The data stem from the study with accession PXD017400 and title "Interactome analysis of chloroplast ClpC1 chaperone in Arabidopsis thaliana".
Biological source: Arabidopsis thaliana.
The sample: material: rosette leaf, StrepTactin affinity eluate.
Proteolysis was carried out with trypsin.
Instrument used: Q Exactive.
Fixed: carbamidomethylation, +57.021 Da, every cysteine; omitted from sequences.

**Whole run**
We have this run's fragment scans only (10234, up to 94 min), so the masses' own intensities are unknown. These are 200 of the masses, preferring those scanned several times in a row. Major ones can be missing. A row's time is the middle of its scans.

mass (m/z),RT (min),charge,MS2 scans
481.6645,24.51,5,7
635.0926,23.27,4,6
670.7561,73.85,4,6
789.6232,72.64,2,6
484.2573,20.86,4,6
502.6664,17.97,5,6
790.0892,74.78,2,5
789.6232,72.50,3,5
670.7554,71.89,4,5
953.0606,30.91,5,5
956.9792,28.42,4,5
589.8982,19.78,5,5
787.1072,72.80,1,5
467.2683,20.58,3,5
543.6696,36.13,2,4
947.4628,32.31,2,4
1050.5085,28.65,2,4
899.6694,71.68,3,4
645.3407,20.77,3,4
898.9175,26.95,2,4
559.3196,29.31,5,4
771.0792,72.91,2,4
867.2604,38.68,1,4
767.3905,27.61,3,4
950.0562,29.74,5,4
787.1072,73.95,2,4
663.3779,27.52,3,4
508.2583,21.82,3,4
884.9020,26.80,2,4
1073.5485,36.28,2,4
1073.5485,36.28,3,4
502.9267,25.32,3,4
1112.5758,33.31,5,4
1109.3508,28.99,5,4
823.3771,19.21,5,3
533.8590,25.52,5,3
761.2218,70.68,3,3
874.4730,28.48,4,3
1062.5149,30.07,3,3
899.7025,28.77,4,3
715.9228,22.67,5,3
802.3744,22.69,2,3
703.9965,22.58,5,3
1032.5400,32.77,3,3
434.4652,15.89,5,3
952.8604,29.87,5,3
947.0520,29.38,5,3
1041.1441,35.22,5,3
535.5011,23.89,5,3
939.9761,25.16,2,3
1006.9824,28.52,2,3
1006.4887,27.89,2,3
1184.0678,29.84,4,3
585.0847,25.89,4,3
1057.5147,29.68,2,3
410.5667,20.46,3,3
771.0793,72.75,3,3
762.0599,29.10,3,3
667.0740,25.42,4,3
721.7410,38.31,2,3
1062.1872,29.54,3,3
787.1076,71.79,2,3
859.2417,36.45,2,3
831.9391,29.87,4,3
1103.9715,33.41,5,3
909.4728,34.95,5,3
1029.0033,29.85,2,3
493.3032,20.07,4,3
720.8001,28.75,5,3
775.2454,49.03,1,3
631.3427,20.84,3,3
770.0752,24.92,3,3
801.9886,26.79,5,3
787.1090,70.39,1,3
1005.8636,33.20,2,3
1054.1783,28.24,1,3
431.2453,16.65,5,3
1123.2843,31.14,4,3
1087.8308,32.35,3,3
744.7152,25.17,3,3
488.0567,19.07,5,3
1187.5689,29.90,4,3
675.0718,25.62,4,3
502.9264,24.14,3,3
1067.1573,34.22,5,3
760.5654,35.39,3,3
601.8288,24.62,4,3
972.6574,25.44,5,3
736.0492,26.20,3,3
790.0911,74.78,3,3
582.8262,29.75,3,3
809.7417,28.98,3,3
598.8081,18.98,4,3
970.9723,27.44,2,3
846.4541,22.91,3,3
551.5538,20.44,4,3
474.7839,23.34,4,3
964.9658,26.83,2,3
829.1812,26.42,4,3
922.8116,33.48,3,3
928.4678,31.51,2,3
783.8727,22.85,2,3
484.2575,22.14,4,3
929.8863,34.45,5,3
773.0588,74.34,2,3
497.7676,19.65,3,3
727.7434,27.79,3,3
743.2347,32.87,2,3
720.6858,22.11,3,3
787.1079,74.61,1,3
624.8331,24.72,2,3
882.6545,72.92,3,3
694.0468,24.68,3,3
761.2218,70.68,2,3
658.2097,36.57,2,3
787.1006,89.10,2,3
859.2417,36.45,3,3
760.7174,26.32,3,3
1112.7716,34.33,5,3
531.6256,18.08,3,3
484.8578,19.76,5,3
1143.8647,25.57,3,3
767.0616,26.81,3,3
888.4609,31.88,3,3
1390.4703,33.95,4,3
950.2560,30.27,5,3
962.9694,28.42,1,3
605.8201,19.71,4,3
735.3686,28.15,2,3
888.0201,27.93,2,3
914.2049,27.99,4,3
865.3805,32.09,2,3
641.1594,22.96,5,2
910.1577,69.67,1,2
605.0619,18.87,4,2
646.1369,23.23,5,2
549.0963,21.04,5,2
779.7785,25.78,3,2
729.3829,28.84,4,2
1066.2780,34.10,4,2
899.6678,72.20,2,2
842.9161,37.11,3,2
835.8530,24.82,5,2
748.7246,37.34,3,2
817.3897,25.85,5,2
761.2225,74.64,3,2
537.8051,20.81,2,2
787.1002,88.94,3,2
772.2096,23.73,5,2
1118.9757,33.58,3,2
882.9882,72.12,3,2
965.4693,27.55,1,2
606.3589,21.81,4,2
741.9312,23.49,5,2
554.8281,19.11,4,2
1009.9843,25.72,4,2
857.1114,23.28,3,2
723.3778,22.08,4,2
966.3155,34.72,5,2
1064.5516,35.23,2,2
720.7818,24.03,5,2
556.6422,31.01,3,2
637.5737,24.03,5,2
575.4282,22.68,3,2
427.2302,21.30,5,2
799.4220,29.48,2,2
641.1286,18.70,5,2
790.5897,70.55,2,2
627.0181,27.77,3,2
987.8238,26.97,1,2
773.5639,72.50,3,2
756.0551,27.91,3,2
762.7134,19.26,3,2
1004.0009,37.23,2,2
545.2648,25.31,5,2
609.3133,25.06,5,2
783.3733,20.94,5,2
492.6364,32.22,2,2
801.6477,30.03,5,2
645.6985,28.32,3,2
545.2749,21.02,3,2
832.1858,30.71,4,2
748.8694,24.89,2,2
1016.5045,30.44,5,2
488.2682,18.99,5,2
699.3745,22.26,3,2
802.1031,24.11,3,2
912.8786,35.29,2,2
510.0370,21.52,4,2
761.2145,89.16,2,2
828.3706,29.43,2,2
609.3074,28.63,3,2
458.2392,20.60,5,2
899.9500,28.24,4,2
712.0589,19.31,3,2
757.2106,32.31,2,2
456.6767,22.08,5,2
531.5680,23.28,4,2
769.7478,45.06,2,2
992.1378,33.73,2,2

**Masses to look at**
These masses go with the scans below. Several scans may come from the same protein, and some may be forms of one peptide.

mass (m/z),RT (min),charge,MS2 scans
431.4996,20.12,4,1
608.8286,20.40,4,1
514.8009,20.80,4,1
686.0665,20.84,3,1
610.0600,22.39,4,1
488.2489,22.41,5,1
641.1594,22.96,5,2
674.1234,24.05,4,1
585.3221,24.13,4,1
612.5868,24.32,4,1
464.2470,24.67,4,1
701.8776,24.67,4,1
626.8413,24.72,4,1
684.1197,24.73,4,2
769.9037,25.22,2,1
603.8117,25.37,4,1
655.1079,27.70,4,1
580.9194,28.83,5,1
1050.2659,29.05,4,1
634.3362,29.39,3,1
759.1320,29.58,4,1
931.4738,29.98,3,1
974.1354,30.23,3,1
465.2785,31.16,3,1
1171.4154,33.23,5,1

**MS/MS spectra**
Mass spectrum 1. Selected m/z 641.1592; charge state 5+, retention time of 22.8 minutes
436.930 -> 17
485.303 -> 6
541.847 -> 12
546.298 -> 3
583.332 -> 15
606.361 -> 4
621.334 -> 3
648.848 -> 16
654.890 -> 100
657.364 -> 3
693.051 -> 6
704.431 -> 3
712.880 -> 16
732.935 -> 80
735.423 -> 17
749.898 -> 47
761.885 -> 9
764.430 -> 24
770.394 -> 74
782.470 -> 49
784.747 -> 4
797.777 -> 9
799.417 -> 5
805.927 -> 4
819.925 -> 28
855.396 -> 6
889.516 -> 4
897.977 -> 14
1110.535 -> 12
Peak annotations: 485.303: y8^2+, 541.847: y9^2+, 606.361: y10^2+, 654.890: y11^2+, 436.930: y11^3+, 704.431: y12^2+, 732.935: y13^2+, 782.470: y14^2+, 889.516: y16^2+, 583.332: b11^2+, 648.848: b12^2+, 712.880: b13^2+, 770.394: b14^2+, 819.925: b15^2+, 897.977: b17^2+, 761.885: b14-17^2+
Proposed sequence: GIMKPRPVSQAMQDVVGVPEIPRTQALKR (prob. 0.90)

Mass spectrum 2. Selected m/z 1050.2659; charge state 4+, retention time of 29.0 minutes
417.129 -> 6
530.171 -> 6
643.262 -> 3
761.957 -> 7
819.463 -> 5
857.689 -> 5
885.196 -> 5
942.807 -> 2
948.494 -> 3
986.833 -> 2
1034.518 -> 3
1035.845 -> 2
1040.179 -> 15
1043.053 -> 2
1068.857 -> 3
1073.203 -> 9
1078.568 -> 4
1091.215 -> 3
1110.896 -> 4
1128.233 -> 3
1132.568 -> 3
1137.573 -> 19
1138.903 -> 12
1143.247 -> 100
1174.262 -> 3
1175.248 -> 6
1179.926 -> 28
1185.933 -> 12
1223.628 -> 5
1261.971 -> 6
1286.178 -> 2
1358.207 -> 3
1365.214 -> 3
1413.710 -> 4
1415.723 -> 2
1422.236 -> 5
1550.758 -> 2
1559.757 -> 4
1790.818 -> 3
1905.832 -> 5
Peak annotations: 761.957: y14^2+, 819.463: y15^2+, 1043.053: y20^2+, 1078.568: y21^2+, 1286.178: y25^2+, 1365.214: y27^2+, 1422.236: y28^2+, 948.494: y28^3+, 986.833: y29^3+, 1559.757: y30^2+, 1040.179: y30^3+, 1073.203: y31^3+, 1110.896: y32^3+, 1143.247: y33^3+, 1185.933: y34^3+, 1223.628: y35^3+, 1261.971: y36^3+, 530.171: b5, 643.262: b6, 1550.758: y30-18^2+
Proposed sequence: (ac)-ADGEDIQPLVCDNGTGMVKAGFAGDDAPRAVFPSIVGRPR (prob. 0.90)

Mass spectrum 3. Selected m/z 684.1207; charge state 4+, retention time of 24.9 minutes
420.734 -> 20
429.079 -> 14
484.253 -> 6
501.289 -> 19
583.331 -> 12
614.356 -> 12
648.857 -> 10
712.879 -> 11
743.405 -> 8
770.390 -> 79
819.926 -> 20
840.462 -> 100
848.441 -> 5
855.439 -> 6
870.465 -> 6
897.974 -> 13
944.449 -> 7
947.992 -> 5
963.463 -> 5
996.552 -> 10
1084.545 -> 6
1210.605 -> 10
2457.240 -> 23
Against scan 1, this peptide measures about 468.31 Da lighter. Shared peaks include scan 1's b11^2+, b12^2+, b13^2+, b14^2+, b15^2+ and b17^2+. Shifted by that mass, divided by the ion's charge: that scan's y11^2+ to 420.734 (y7^2+ here).
Peak annotations: 614.356: y5, 743.405: y6, 840.462: y7, 420.734: y7^2+, 996.552: y9, 583.331: b11^2+, 648.857: b12^2+, 712.879: b13^2+, 770.390: b14^2+, 819.926: b15^2+, 897.974: b17^2+, 484.253: y4-17
Proposed sequence: GIMKPRPVSQAMQDVVGVPEIPRTQ (prob. 0.90)

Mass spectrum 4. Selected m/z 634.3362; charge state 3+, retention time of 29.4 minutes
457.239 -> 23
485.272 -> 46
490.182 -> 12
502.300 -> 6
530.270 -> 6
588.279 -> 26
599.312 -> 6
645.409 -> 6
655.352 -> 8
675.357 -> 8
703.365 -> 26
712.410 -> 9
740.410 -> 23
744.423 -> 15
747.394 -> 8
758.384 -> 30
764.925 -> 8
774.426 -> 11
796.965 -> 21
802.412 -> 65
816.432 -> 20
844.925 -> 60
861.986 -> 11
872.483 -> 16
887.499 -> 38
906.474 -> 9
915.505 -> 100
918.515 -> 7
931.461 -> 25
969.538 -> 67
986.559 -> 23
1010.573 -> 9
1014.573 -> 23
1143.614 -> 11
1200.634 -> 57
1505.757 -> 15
Peak annotations: 457.239: y4, 588.279: y5, 758.384: y7, 844.925: y15^2+, 802.412: b7, 915.505: b8, 1014.573: b9, 1143.614: b10, 1200.634: b11, 774.426: a7
Proposed sequence: VINDRFGIVEGLMTTVH (prob. 0.99)

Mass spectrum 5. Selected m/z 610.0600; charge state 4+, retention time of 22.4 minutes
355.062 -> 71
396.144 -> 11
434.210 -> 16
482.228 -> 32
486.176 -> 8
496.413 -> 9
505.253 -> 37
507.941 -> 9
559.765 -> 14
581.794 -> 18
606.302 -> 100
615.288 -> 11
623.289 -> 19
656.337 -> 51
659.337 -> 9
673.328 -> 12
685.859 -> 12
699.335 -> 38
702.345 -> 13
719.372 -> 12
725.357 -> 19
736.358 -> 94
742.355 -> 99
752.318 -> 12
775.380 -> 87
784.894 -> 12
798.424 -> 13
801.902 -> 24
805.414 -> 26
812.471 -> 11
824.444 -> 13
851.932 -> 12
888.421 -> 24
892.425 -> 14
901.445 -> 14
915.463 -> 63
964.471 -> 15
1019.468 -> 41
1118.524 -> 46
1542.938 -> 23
Peak annotations: 482.228: y4, 725.357: y6, 888.421: y7, 1019.468: y8, 1118.524: y9, 559.765: y9^2+, 673.328: y11^2+, 801.902: y13^2+, 915.463: y16^2+, 656.337: y17^3+, 699.335: y18^3+, 742.355: y19^3+, 775.380: y20^3+, 736.358: b7, 964.471: b9, 615.288: y10-17^2+
Proposed sequence: LVEEHGAVEKVQVMYDKYSGR (prob. 0.99)

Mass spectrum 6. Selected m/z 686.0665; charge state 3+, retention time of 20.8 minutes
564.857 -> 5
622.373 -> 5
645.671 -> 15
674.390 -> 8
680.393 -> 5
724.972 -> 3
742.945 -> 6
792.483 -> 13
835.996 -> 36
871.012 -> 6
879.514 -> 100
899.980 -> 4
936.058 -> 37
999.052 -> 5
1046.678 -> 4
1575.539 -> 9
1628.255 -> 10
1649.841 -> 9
Peak annotations: 564.857: y9^2+, 622.373: y10^2+, 742.945: y12^2+, 792.483: y13^2+, 835.996: y14^2+, 879.514: y15^2+, 936.058: y16^2+, 871.012: y15-17^2+, 680.393: precursor-17^3+
Proposed sequence: ANLSSVQIDRELKVKISR (prob. 0.90)

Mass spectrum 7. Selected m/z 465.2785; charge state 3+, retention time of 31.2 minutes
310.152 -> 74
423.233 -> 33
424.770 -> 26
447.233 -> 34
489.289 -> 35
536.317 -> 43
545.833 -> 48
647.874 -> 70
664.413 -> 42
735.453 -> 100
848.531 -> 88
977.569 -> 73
Peak annotations: 310.152: y3, 423.233: y4, 536.317: y5, 664.413: y6, 735.453: y7, 848.531: y8, 424.770: y8^2+, 977.569: y9, 489.289: y9^2+, 545.833: y10^2+, 647.874: y12^2+
Proposed sequence: VGFLEIAKLIGPH (prob. 0.99)

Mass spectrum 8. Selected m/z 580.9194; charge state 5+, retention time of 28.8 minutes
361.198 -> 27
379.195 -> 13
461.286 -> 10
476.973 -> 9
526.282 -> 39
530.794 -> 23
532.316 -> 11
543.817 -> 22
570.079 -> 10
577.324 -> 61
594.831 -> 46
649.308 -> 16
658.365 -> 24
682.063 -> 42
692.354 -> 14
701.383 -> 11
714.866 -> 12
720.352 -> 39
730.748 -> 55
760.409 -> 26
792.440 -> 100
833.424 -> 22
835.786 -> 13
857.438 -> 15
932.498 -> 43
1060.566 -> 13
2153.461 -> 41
Peak annotations: nothing assigned
Proposed sequence: no peptide assigned

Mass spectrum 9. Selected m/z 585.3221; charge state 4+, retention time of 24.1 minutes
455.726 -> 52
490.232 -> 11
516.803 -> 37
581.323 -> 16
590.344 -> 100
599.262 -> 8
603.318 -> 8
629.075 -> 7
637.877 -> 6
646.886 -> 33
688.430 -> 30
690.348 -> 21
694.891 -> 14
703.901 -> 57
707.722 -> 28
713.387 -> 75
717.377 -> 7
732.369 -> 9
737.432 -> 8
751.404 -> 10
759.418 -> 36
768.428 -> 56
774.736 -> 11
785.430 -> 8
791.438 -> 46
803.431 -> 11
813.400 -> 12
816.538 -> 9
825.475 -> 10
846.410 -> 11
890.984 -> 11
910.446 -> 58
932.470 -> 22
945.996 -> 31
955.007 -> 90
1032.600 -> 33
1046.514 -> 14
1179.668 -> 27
Peak annotations: 688.430: y7, 816.538: y8, 1032.600: y10, 516.803: y10^2+, 1179.668: y11, 590.344: y11^2+, 646.886: y12^2+, 703.901: y13^2+, 768.428: y14^2+, 955.007: y17^2+, 713.387: y19^3+, 690.348: b6, 803.431: b7, 932.470: b8, 1046.514: b9, 707.722: b19^3+, 637.877: y12-18^2+, 694.891: y13-18^2+, 759.418: y14-18^2+, 945.996: y17-18^2+, 785.430: b7-18, 490.232: internal-TKEM
Proposed sequence: TVTKEMLENLFSEKGKVVSAK (prob. 0.99)

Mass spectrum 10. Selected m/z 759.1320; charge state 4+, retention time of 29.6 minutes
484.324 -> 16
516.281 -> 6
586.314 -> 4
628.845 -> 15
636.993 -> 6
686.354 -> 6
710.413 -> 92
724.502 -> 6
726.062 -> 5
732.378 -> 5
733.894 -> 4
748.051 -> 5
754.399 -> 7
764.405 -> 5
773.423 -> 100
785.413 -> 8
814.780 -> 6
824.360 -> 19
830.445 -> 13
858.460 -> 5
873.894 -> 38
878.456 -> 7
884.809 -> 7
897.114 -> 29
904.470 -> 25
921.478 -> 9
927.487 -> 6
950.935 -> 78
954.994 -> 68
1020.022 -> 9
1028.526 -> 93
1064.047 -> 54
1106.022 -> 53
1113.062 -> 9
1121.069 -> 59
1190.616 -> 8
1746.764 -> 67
Peak annotations: 878.456: y7, 773.423: y13^2+, 904.470: y15^2+, 954.994: y16^2+, 636.993: y16^3+, 1028.526: y17^2+, 1064.047: y18^2+, 1121.069: y19^2+, 785.413: y20^3+, 897.114: y23^3+, 1020.022: y17-17^2+
Proposed sequence: ATTAGYDLNAFTFDPIKESIVSREMTR (prob. 0.90)

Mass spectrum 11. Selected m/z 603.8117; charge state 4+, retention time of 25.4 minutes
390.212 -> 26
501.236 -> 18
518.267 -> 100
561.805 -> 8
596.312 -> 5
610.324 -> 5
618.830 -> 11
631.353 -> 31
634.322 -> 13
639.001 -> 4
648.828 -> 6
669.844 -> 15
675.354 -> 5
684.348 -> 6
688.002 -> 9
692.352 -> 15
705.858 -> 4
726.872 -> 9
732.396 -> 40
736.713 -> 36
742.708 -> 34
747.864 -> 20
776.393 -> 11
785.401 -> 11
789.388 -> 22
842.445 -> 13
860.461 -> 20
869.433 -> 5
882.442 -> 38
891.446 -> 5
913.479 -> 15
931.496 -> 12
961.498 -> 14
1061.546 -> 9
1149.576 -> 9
Peak annotations: 390.212: y3, 518.267: y4, 631.353: y5, 732.396: y6, 860.461: y7, 931.496: y8, 675.354: y17^3+, 742.708: y19^3+, 891.446: b16^2+, 501.236: y4-17, 842.445: y7-18, 913.479: y8-18, 1061.546: y9-17, 776.393: y13-17^2+, 882.442: b16-18^2+
Proposed sequence: SVSDADIRKYQAFAQTLQQSR (prob. 0.90)

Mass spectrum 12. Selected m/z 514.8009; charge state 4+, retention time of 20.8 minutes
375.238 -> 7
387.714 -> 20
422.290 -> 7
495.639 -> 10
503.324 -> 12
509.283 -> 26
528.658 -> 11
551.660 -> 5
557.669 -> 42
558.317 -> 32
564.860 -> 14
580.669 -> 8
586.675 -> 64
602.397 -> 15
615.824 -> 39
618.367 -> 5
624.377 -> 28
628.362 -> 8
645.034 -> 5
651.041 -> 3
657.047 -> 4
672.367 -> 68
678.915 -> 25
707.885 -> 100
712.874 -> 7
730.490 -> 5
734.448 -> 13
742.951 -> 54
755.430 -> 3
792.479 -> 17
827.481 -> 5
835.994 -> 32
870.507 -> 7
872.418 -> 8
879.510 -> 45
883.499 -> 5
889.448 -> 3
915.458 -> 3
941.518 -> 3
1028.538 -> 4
The same neutral mass as scan 6, at another charge and at about the same time. Recurring here: scan 6's y9^2+, y12^2+, y13^2+, y14^2+ and y15^2+.
Peak annotations: 375.238: y3, 503.324: y4, 602.397: y5, 730.490: y6, 422.290: y7^2+, 564.860: y9^2+, 678.915: y11^2+, 742.951: y12^2+, 495.639: y12^3+, 792.479: y13^2+, 528.658: y13^3+, 835.994: y14^2+, 557.669: y14^3+, 879.510: y15^2+, 586.675: y15^3+, 624.377: y16^3+, 734.448: y12-17^2+, 827.481: y14-17^2+, 870.507: y15-18^2+
Proposed sequence: ANLSSVQIDRELKVKISR (prob. 0.99)

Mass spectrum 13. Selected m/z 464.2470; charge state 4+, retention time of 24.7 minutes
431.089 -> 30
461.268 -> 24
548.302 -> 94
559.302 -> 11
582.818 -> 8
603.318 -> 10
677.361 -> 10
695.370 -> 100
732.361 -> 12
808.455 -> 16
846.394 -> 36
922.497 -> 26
Peak annotations: 461.268: y4, 548.302: y5, 695.370: y6, 808.455: y7, 922.497: y8, 582.818: y10^2+, 559.302: b5, 677.361: y6-18
Proposed sequence: TVTKEMLENLFSEKGK (prob. 0.90)

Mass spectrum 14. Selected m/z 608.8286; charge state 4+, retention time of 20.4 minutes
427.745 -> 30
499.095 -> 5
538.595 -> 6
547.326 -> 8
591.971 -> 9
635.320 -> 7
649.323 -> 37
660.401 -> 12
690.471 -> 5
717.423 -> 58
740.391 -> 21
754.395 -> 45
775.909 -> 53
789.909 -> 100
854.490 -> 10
Peak annotations: 660.401: y6, 717.423: y7, 854.490: y8, 427.745: y8^2+, 649.323: b12^2+, 754.395: b14^2+, 789.909: b15^2+
Proposed sequence: NRLERLPCGGGSPLAHGLTTAVR (prob. 0.90)

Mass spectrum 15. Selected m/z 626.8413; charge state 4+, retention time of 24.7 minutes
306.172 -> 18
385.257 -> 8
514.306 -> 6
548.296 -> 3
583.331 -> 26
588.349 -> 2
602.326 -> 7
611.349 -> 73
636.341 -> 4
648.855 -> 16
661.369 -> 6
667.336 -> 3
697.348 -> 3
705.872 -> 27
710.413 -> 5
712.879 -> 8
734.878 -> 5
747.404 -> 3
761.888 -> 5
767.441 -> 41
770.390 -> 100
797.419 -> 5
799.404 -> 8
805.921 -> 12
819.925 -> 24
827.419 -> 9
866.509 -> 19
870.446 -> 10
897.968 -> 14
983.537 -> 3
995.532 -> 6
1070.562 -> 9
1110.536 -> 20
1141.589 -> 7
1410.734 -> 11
Against scan 3, the neutral mass is about 229.12 Da lighter. The peaks in common include scan 3's b11^2+, b12^2+, b13^2+, b14^2+, b15^2+ and b17^2+. Moved by the same mass: scan 3's y7 to 611.349 (y5 here), y9 to 767.441 (y7 here).
Peak annotations: 385.257: y3, 514.306: y4, 611.349: y5, 710.413: y6, 767.441: y7, 866.509: y8, 1410.734: y13, 705.872: y13^2+, 583.331: b11^2+, 648.855: b12^2+, 712.879: b13^2+, 770.390: b14^2+, 819.925: b15^2+, 897.968: b17^2+, 697.348: y13-17^2+, 761.888: b14-17^2+
Proposed sequence: GIMKPRPVSQAMQDVVGVPEIPR (prob. 0.99)

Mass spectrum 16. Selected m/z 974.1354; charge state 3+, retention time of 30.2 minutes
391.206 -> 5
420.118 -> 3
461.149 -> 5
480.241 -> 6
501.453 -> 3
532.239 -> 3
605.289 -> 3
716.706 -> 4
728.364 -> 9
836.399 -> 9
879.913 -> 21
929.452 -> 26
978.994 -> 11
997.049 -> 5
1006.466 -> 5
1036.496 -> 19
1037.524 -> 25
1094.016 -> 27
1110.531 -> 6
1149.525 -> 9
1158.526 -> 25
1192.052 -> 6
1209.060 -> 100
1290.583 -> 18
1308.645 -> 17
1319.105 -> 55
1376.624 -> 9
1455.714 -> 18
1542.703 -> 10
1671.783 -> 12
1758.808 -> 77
Peak annotations: 480.241: y4, 1037.524: y9, 605.289: y11^2+, 1308.645: y12, 1455.714: y13, 728.364: y13^2+, 1671.783: y15, 836.399: y15^2+, 1758.808: y16, 879.913: y16^2+, 929.452: y17^2+, 978.994: y18^2+, 1036.496: y19^2+, 1094.016: y20^2+, 1158.526: y21^2+, 1209.060: y22^2+, 1290.583: y23^2+, 1319.105: y24^2+, 1149.525: y21-18^2+, 461.149: internal-TEDD
Proposed sequence: GILGYTEDDVVSTDFVGDNRSSIFDAK (prob. 0.99)

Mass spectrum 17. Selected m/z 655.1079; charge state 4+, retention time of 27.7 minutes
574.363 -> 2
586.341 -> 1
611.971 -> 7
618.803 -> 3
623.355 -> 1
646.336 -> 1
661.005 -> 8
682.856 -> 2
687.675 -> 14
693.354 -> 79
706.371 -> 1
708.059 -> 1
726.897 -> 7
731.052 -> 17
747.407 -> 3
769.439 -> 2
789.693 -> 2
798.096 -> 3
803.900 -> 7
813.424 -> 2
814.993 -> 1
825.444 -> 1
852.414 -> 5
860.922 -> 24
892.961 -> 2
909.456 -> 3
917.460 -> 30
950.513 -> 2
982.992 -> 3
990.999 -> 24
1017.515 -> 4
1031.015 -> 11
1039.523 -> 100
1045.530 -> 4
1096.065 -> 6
Peak annotations: 618.803: y10^2+, 682.856: y11^2+, 803.900: y13^2+, 860.922: y14^2+, 917.460: y15^2+, 611.971: y15^3+, 990.999: y16^2+, 661.005: y16^3+, 1039.523: y17^2+, 693.354: y17^3+, 1096.065: y18^2+, 731.052: y18^3+, 852.414: y14-17^2+, 1031.015: y17-17^2+
Proposed sequence: ILSLLPFLNNQKQFERSESTPR (prob. 0.90)

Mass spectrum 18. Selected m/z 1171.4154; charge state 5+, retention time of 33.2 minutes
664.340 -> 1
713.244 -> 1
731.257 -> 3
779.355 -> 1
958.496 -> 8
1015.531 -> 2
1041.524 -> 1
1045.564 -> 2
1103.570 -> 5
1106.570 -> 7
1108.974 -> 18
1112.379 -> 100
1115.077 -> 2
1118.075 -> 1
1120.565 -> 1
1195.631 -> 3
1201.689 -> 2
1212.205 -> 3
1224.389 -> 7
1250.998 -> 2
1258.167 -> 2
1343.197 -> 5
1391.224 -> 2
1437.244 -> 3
Peak annotations: nothing assigned
Proposed sequence: not identified

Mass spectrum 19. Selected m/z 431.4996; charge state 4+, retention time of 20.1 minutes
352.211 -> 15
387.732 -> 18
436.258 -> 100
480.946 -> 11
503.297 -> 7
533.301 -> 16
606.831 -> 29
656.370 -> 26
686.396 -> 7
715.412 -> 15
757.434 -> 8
Peak annotations: 503.297: y4, 352.211: y6^2+, 387.732: y7^2+, 436.258: y8^2+, 533.301: y10^2+, 606.831: y11^2+, 656.370: y12^2+, 715.412: b7, 686.396: y6-17, 757.434: y7-17
Proposed sequence: (ac)-AGIKVFGHPASIATRR (prob. 0.95)

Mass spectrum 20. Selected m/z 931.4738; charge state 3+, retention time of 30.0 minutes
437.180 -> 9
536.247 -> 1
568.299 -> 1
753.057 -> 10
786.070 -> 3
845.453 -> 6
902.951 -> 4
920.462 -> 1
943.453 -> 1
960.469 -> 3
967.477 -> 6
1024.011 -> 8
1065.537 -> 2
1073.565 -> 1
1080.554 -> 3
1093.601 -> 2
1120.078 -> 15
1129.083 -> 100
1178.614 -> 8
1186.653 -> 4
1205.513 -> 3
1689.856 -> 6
Peak annotations: 845.453: y8, 960.469: y9, 1073.565: y10, 1186.653: y11, 1689.856: y15, 902.951: y16^2+, 967.477: y17^2+, 1024.011: y18^2+, 1080.554: y19^2+, 1129.083: y20^2+, 1178.614: y21^2+, 437.180: b3, 536.247: b4, 943.453: y9-17, 1120.078: y20-18^2+, 568.299: internal-PLIED
Proposed sequence: SYWVPLIEDSCKQILDAARNTNAK (prob. 0.90)

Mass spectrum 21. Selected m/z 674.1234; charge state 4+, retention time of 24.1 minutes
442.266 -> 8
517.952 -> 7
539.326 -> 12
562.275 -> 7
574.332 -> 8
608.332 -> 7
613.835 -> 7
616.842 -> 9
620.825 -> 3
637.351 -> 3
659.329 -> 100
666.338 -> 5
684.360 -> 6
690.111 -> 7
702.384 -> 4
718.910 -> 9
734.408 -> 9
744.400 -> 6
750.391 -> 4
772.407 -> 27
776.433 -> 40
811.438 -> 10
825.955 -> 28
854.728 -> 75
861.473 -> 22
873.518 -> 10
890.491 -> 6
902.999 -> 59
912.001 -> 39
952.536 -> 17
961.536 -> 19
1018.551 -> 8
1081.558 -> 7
Peak annotations: 562.275: y4, 659.329: y5, 772.407: y6, 718.910: b14^2+, 776.433: b15^2+, 517.952: b15^3+, 825.955: b16^2+, 861.473: b17^2+, 912.001: b18^2+, 608.332: b18^3+, 961.536: b19^2+, 620.825: y11-17^2+, 902.999: b18-18^2+, 952.536: b19-18^2+
Proposed sequence: ALAALKGKDRVTPDDVATVIPNCLR (prob. 0.90)

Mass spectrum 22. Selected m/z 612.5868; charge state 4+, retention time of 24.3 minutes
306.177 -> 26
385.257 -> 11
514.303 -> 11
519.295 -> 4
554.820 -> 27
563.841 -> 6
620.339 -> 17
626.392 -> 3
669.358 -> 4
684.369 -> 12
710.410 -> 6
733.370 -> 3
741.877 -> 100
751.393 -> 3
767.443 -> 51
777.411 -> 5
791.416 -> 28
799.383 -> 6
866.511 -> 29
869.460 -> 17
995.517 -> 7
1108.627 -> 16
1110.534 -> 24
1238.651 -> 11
Relative to scan 15, the neutral mass is about 57.02 Da lighter. Shared peaks include scan 15's y3, y4, y6, y7 and y8. Shifted by that mass, divided by the ion's charge: that scan's b11^2+ to 554.820 (b10^2+ here), b12^2+ to 620.339 (b11^2+ here), b13^2+ to 684.369 (b12^2+ here), b14^2+ to 741.877 (b13^2+ here), b15^2+ to 791.416 (b14^2+ here).
Peak annotations: 385.257: y3, 514.303: y4, 306.177: y5^2+, 710.410: y6, 767.443: y7, 866.511: y8, 626.392: b5, 519.295: b9^2+, 1108.627: b10, 554.820: b10^2+, 620.339: b11^2+, 684.369: b12^2+, 741.877: b13^2+, 791.416: b14^2+, 869.460: b16^2+, 733.370: b13-17^2+
Proposed sequence: IMKPRPVSQAMQDVVGVPEIPR (prob. 0.99)

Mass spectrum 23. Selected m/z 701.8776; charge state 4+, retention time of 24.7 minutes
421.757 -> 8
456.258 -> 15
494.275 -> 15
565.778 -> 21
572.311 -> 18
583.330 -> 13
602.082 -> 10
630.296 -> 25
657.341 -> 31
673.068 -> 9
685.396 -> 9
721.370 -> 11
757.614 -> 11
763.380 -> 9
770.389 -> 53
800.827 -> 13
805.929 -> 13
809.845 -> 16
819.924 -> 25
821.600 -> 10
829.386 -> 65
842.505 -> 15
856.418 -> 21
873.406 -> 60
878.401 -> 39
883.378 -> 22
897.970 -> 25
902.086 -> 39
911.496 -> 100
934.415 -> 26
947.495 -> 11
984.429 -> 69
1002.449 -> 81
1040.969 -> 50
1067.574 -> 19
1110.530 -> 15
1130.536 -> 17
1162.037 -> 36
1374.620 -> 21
Against scan 3, this peptide measures about 71.03 Da heavier. The peaks in common include that scan's b11^2+, b14^2+, b15^2+ and b17^2+. Shifted by that mass, divided by the ion's charge: that scan's y5 to 685.396 (y6 here), y7 to 911.496 (y8 here), y7^2+ to 456.258 (y8^2+ here), y9 to 1067.574 (y10 here).
Peak annotations: 572.311: y5, 685.396: y6, 911.496: y8, 456.258: y8^2+, 1067.574: y10, 583.330: b11^2+, 770.389: b14^2+, 819.924: b15^2+, 897.970: b17^2+, 947.495: b18^2+
Proposed sequence: GIMKPRPVSQAMQDVVGVPEIPRTQA (prob. 0.90)

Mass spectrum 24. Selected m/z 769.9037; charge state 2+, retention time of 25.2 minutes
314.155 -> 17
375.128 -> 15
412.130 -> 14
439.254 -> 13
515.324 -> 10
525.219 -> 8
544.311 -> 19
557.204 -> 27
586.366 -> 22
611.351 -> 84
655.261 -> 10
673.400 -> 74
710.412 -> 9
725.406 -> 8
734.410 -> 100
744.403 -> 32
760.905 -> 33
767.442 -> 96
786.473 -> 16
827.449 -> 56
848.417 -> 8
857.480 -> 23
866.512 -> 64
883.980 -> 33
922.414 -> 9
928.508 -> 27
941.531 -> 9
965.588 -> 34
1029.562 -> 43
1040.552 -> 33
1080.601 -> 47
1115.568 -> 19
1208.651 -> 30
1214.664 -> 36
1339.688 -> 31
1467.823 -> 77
Against scan 22, the neutral mass is about 908.53 Da lighter. The peaks in common include scan 22's y6, y7 and y8.
Peak annotations: 611.351: y5, 710.412: y6, 767.442: y7, 866.512: y8, 965.588: y9, 1080.601: y10, 1208.651: y11, 1339.688: y12, 557.204: b5-17, 760.905: precursor-18^2+, 439.254: internal-VPEI
Proposed sequence: QAMQDVVGVPEIPR (prob. 0.99)

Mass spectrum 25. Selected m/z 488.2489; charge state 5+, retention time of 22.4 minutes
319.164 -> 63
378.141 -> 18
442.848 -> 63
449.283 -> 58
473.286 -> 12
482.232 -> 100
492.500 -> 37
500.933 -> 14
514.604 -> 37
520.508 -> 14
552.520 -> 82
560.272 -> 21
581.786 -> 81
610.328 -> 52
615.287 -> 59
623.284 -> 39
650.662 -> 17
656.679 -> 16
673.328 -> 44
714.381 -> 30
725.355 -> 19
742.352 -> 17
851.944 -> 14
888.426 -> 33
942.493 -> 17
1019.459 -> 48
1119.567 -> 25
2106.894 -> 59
Same neutral mass as scan 5, at another charge and at about the same time. Recurring here: that scan's y4, y6, y7, y8, y11^2+ and y19^3+.
Peak annotations: 482.232: y4, 610.328: y5, 725.355: y6, 888.426: y7, 1019.459: y8, 673.328: y11^2+, 742.352: y19^3+, 615.287: y10-17^2+
Proposed sequence: LVEEHGAVEKVQVMYDKYSGR (prob. 0.90)

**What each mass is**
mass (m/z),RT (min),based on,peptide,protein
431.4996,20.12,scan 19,(ac)-AGIKVFGHPASIATRR,GSTF2
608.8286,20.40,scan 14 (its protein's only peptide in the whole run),NRLERLPCGGGSPLAHGLTTAVR,CHLD (rests on one peptide)
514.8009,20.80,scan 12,ANLSSVQIDRELKVKISR,CHLI1
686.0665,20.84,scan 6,ANLSSVQIDRELKVKISR,CHLI1
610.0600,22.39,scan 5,LVEEHGAVEKVQVMYDKYSGR,PSRP2
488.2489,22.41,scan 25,LVEEHGAVEKVQVMYDKYSGR,PSRP2
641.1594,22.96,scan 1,GIMKPRPVSQAMQDVVGVPEIPRTQALKR,hypothetical protein (A0A178UX40)
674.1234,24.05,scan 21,ALAALKGKDRVTPDDVATVIPNCLR,CHLI1
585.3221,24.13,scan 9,TVTKEMLENLFSEKGKVVSAK,PSRP2
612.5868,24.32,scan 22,IMKPRPVSQAMQDVVGVPEIPR,hypothetical protein (A0A178UX40)
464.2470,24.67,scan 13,TVTKEMLENLFSEKGK,PSRP2
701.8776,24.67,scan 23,GIMKPRPVSQAMQDVVGVPEIPRTQA,hypothetical protein (A0A178UX40)
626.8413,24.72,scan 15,GIMKPRPVSQAMQDVVGVPEIPR,hypothetical protein (A0A178UX40)
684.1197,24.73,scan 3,GIMKPRPVSQAMQDVVGVPEIPRTQ,hypothetical protein (A0A178UX40)
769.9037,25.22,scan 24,QAMQDVVGVPEIPR,hypothetical protein (A0A178UX40)
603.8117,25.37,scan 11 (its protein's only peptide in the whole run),SVSDADIRKYQAFAQTLQQSR,CDC48A (or a close relative) (rests on one peptide)
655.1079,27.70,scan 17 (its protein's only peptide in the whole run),ILSLLPFLNNQKQFERSESTPR,rps18 (rests on one peptide)
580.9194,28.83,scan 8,unknown,-
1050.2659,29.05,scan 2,(ac)-ADGEDIQPLVCDNGTGMVKAGFAGDDAPRAVFPSIVGRPR,ACT7 (or a close relative)
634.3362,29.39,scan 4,VINDRFGIVEGLMTTVH,GAPC2 (or a close relative)
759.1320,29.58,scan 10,ATTAGYDLNAFTFDPIKESIVSREMTR,THI1
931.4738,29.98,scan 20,SYWVPLIEDSCKQILDAARNTNAK,RPS10
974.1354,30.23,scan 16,GILGYTEDDVVSTDFVGDNRSSIFDAK,GAPC2 (or a close relative)
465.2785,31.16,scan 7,VGFLEIAKLIGPH,hypothetical protein (A0A178UX40)
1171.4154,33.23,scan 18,unknown,-

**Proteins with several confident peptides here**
- Scans 1, 3, 7, 15, 22, 23 and 24: 7 peptides of hypothetical protein (At4g34290, A0A178UX40). These scans cover residues 67-95 and 130-142 of its 144 residues.
- Scans 4 and 16: 2 peptides of Glyceraldehyde-3-phosphate dehydrogenase GAPC2, cytosolic (GAPC2, Q9FX54). These scans cover residues 167-183 and 276-302 of its 338 residues. Each could also come from a close relative.
- Scans 5, 9, 13 and 25: 3 peptides of Small ribosomal subunit protein cS22 (PSRP2, Q8VYM4). These scans cover residues 95-115 and 187-207 of its 253 residues.
- Scans 6, 12 and 21: 2 peptides of Magnesium-chelatase subunit ChlI-1, chloroplastic (CHLI1, P16127). These scans cover residues 335-352 and 374-398 of its 424 residues.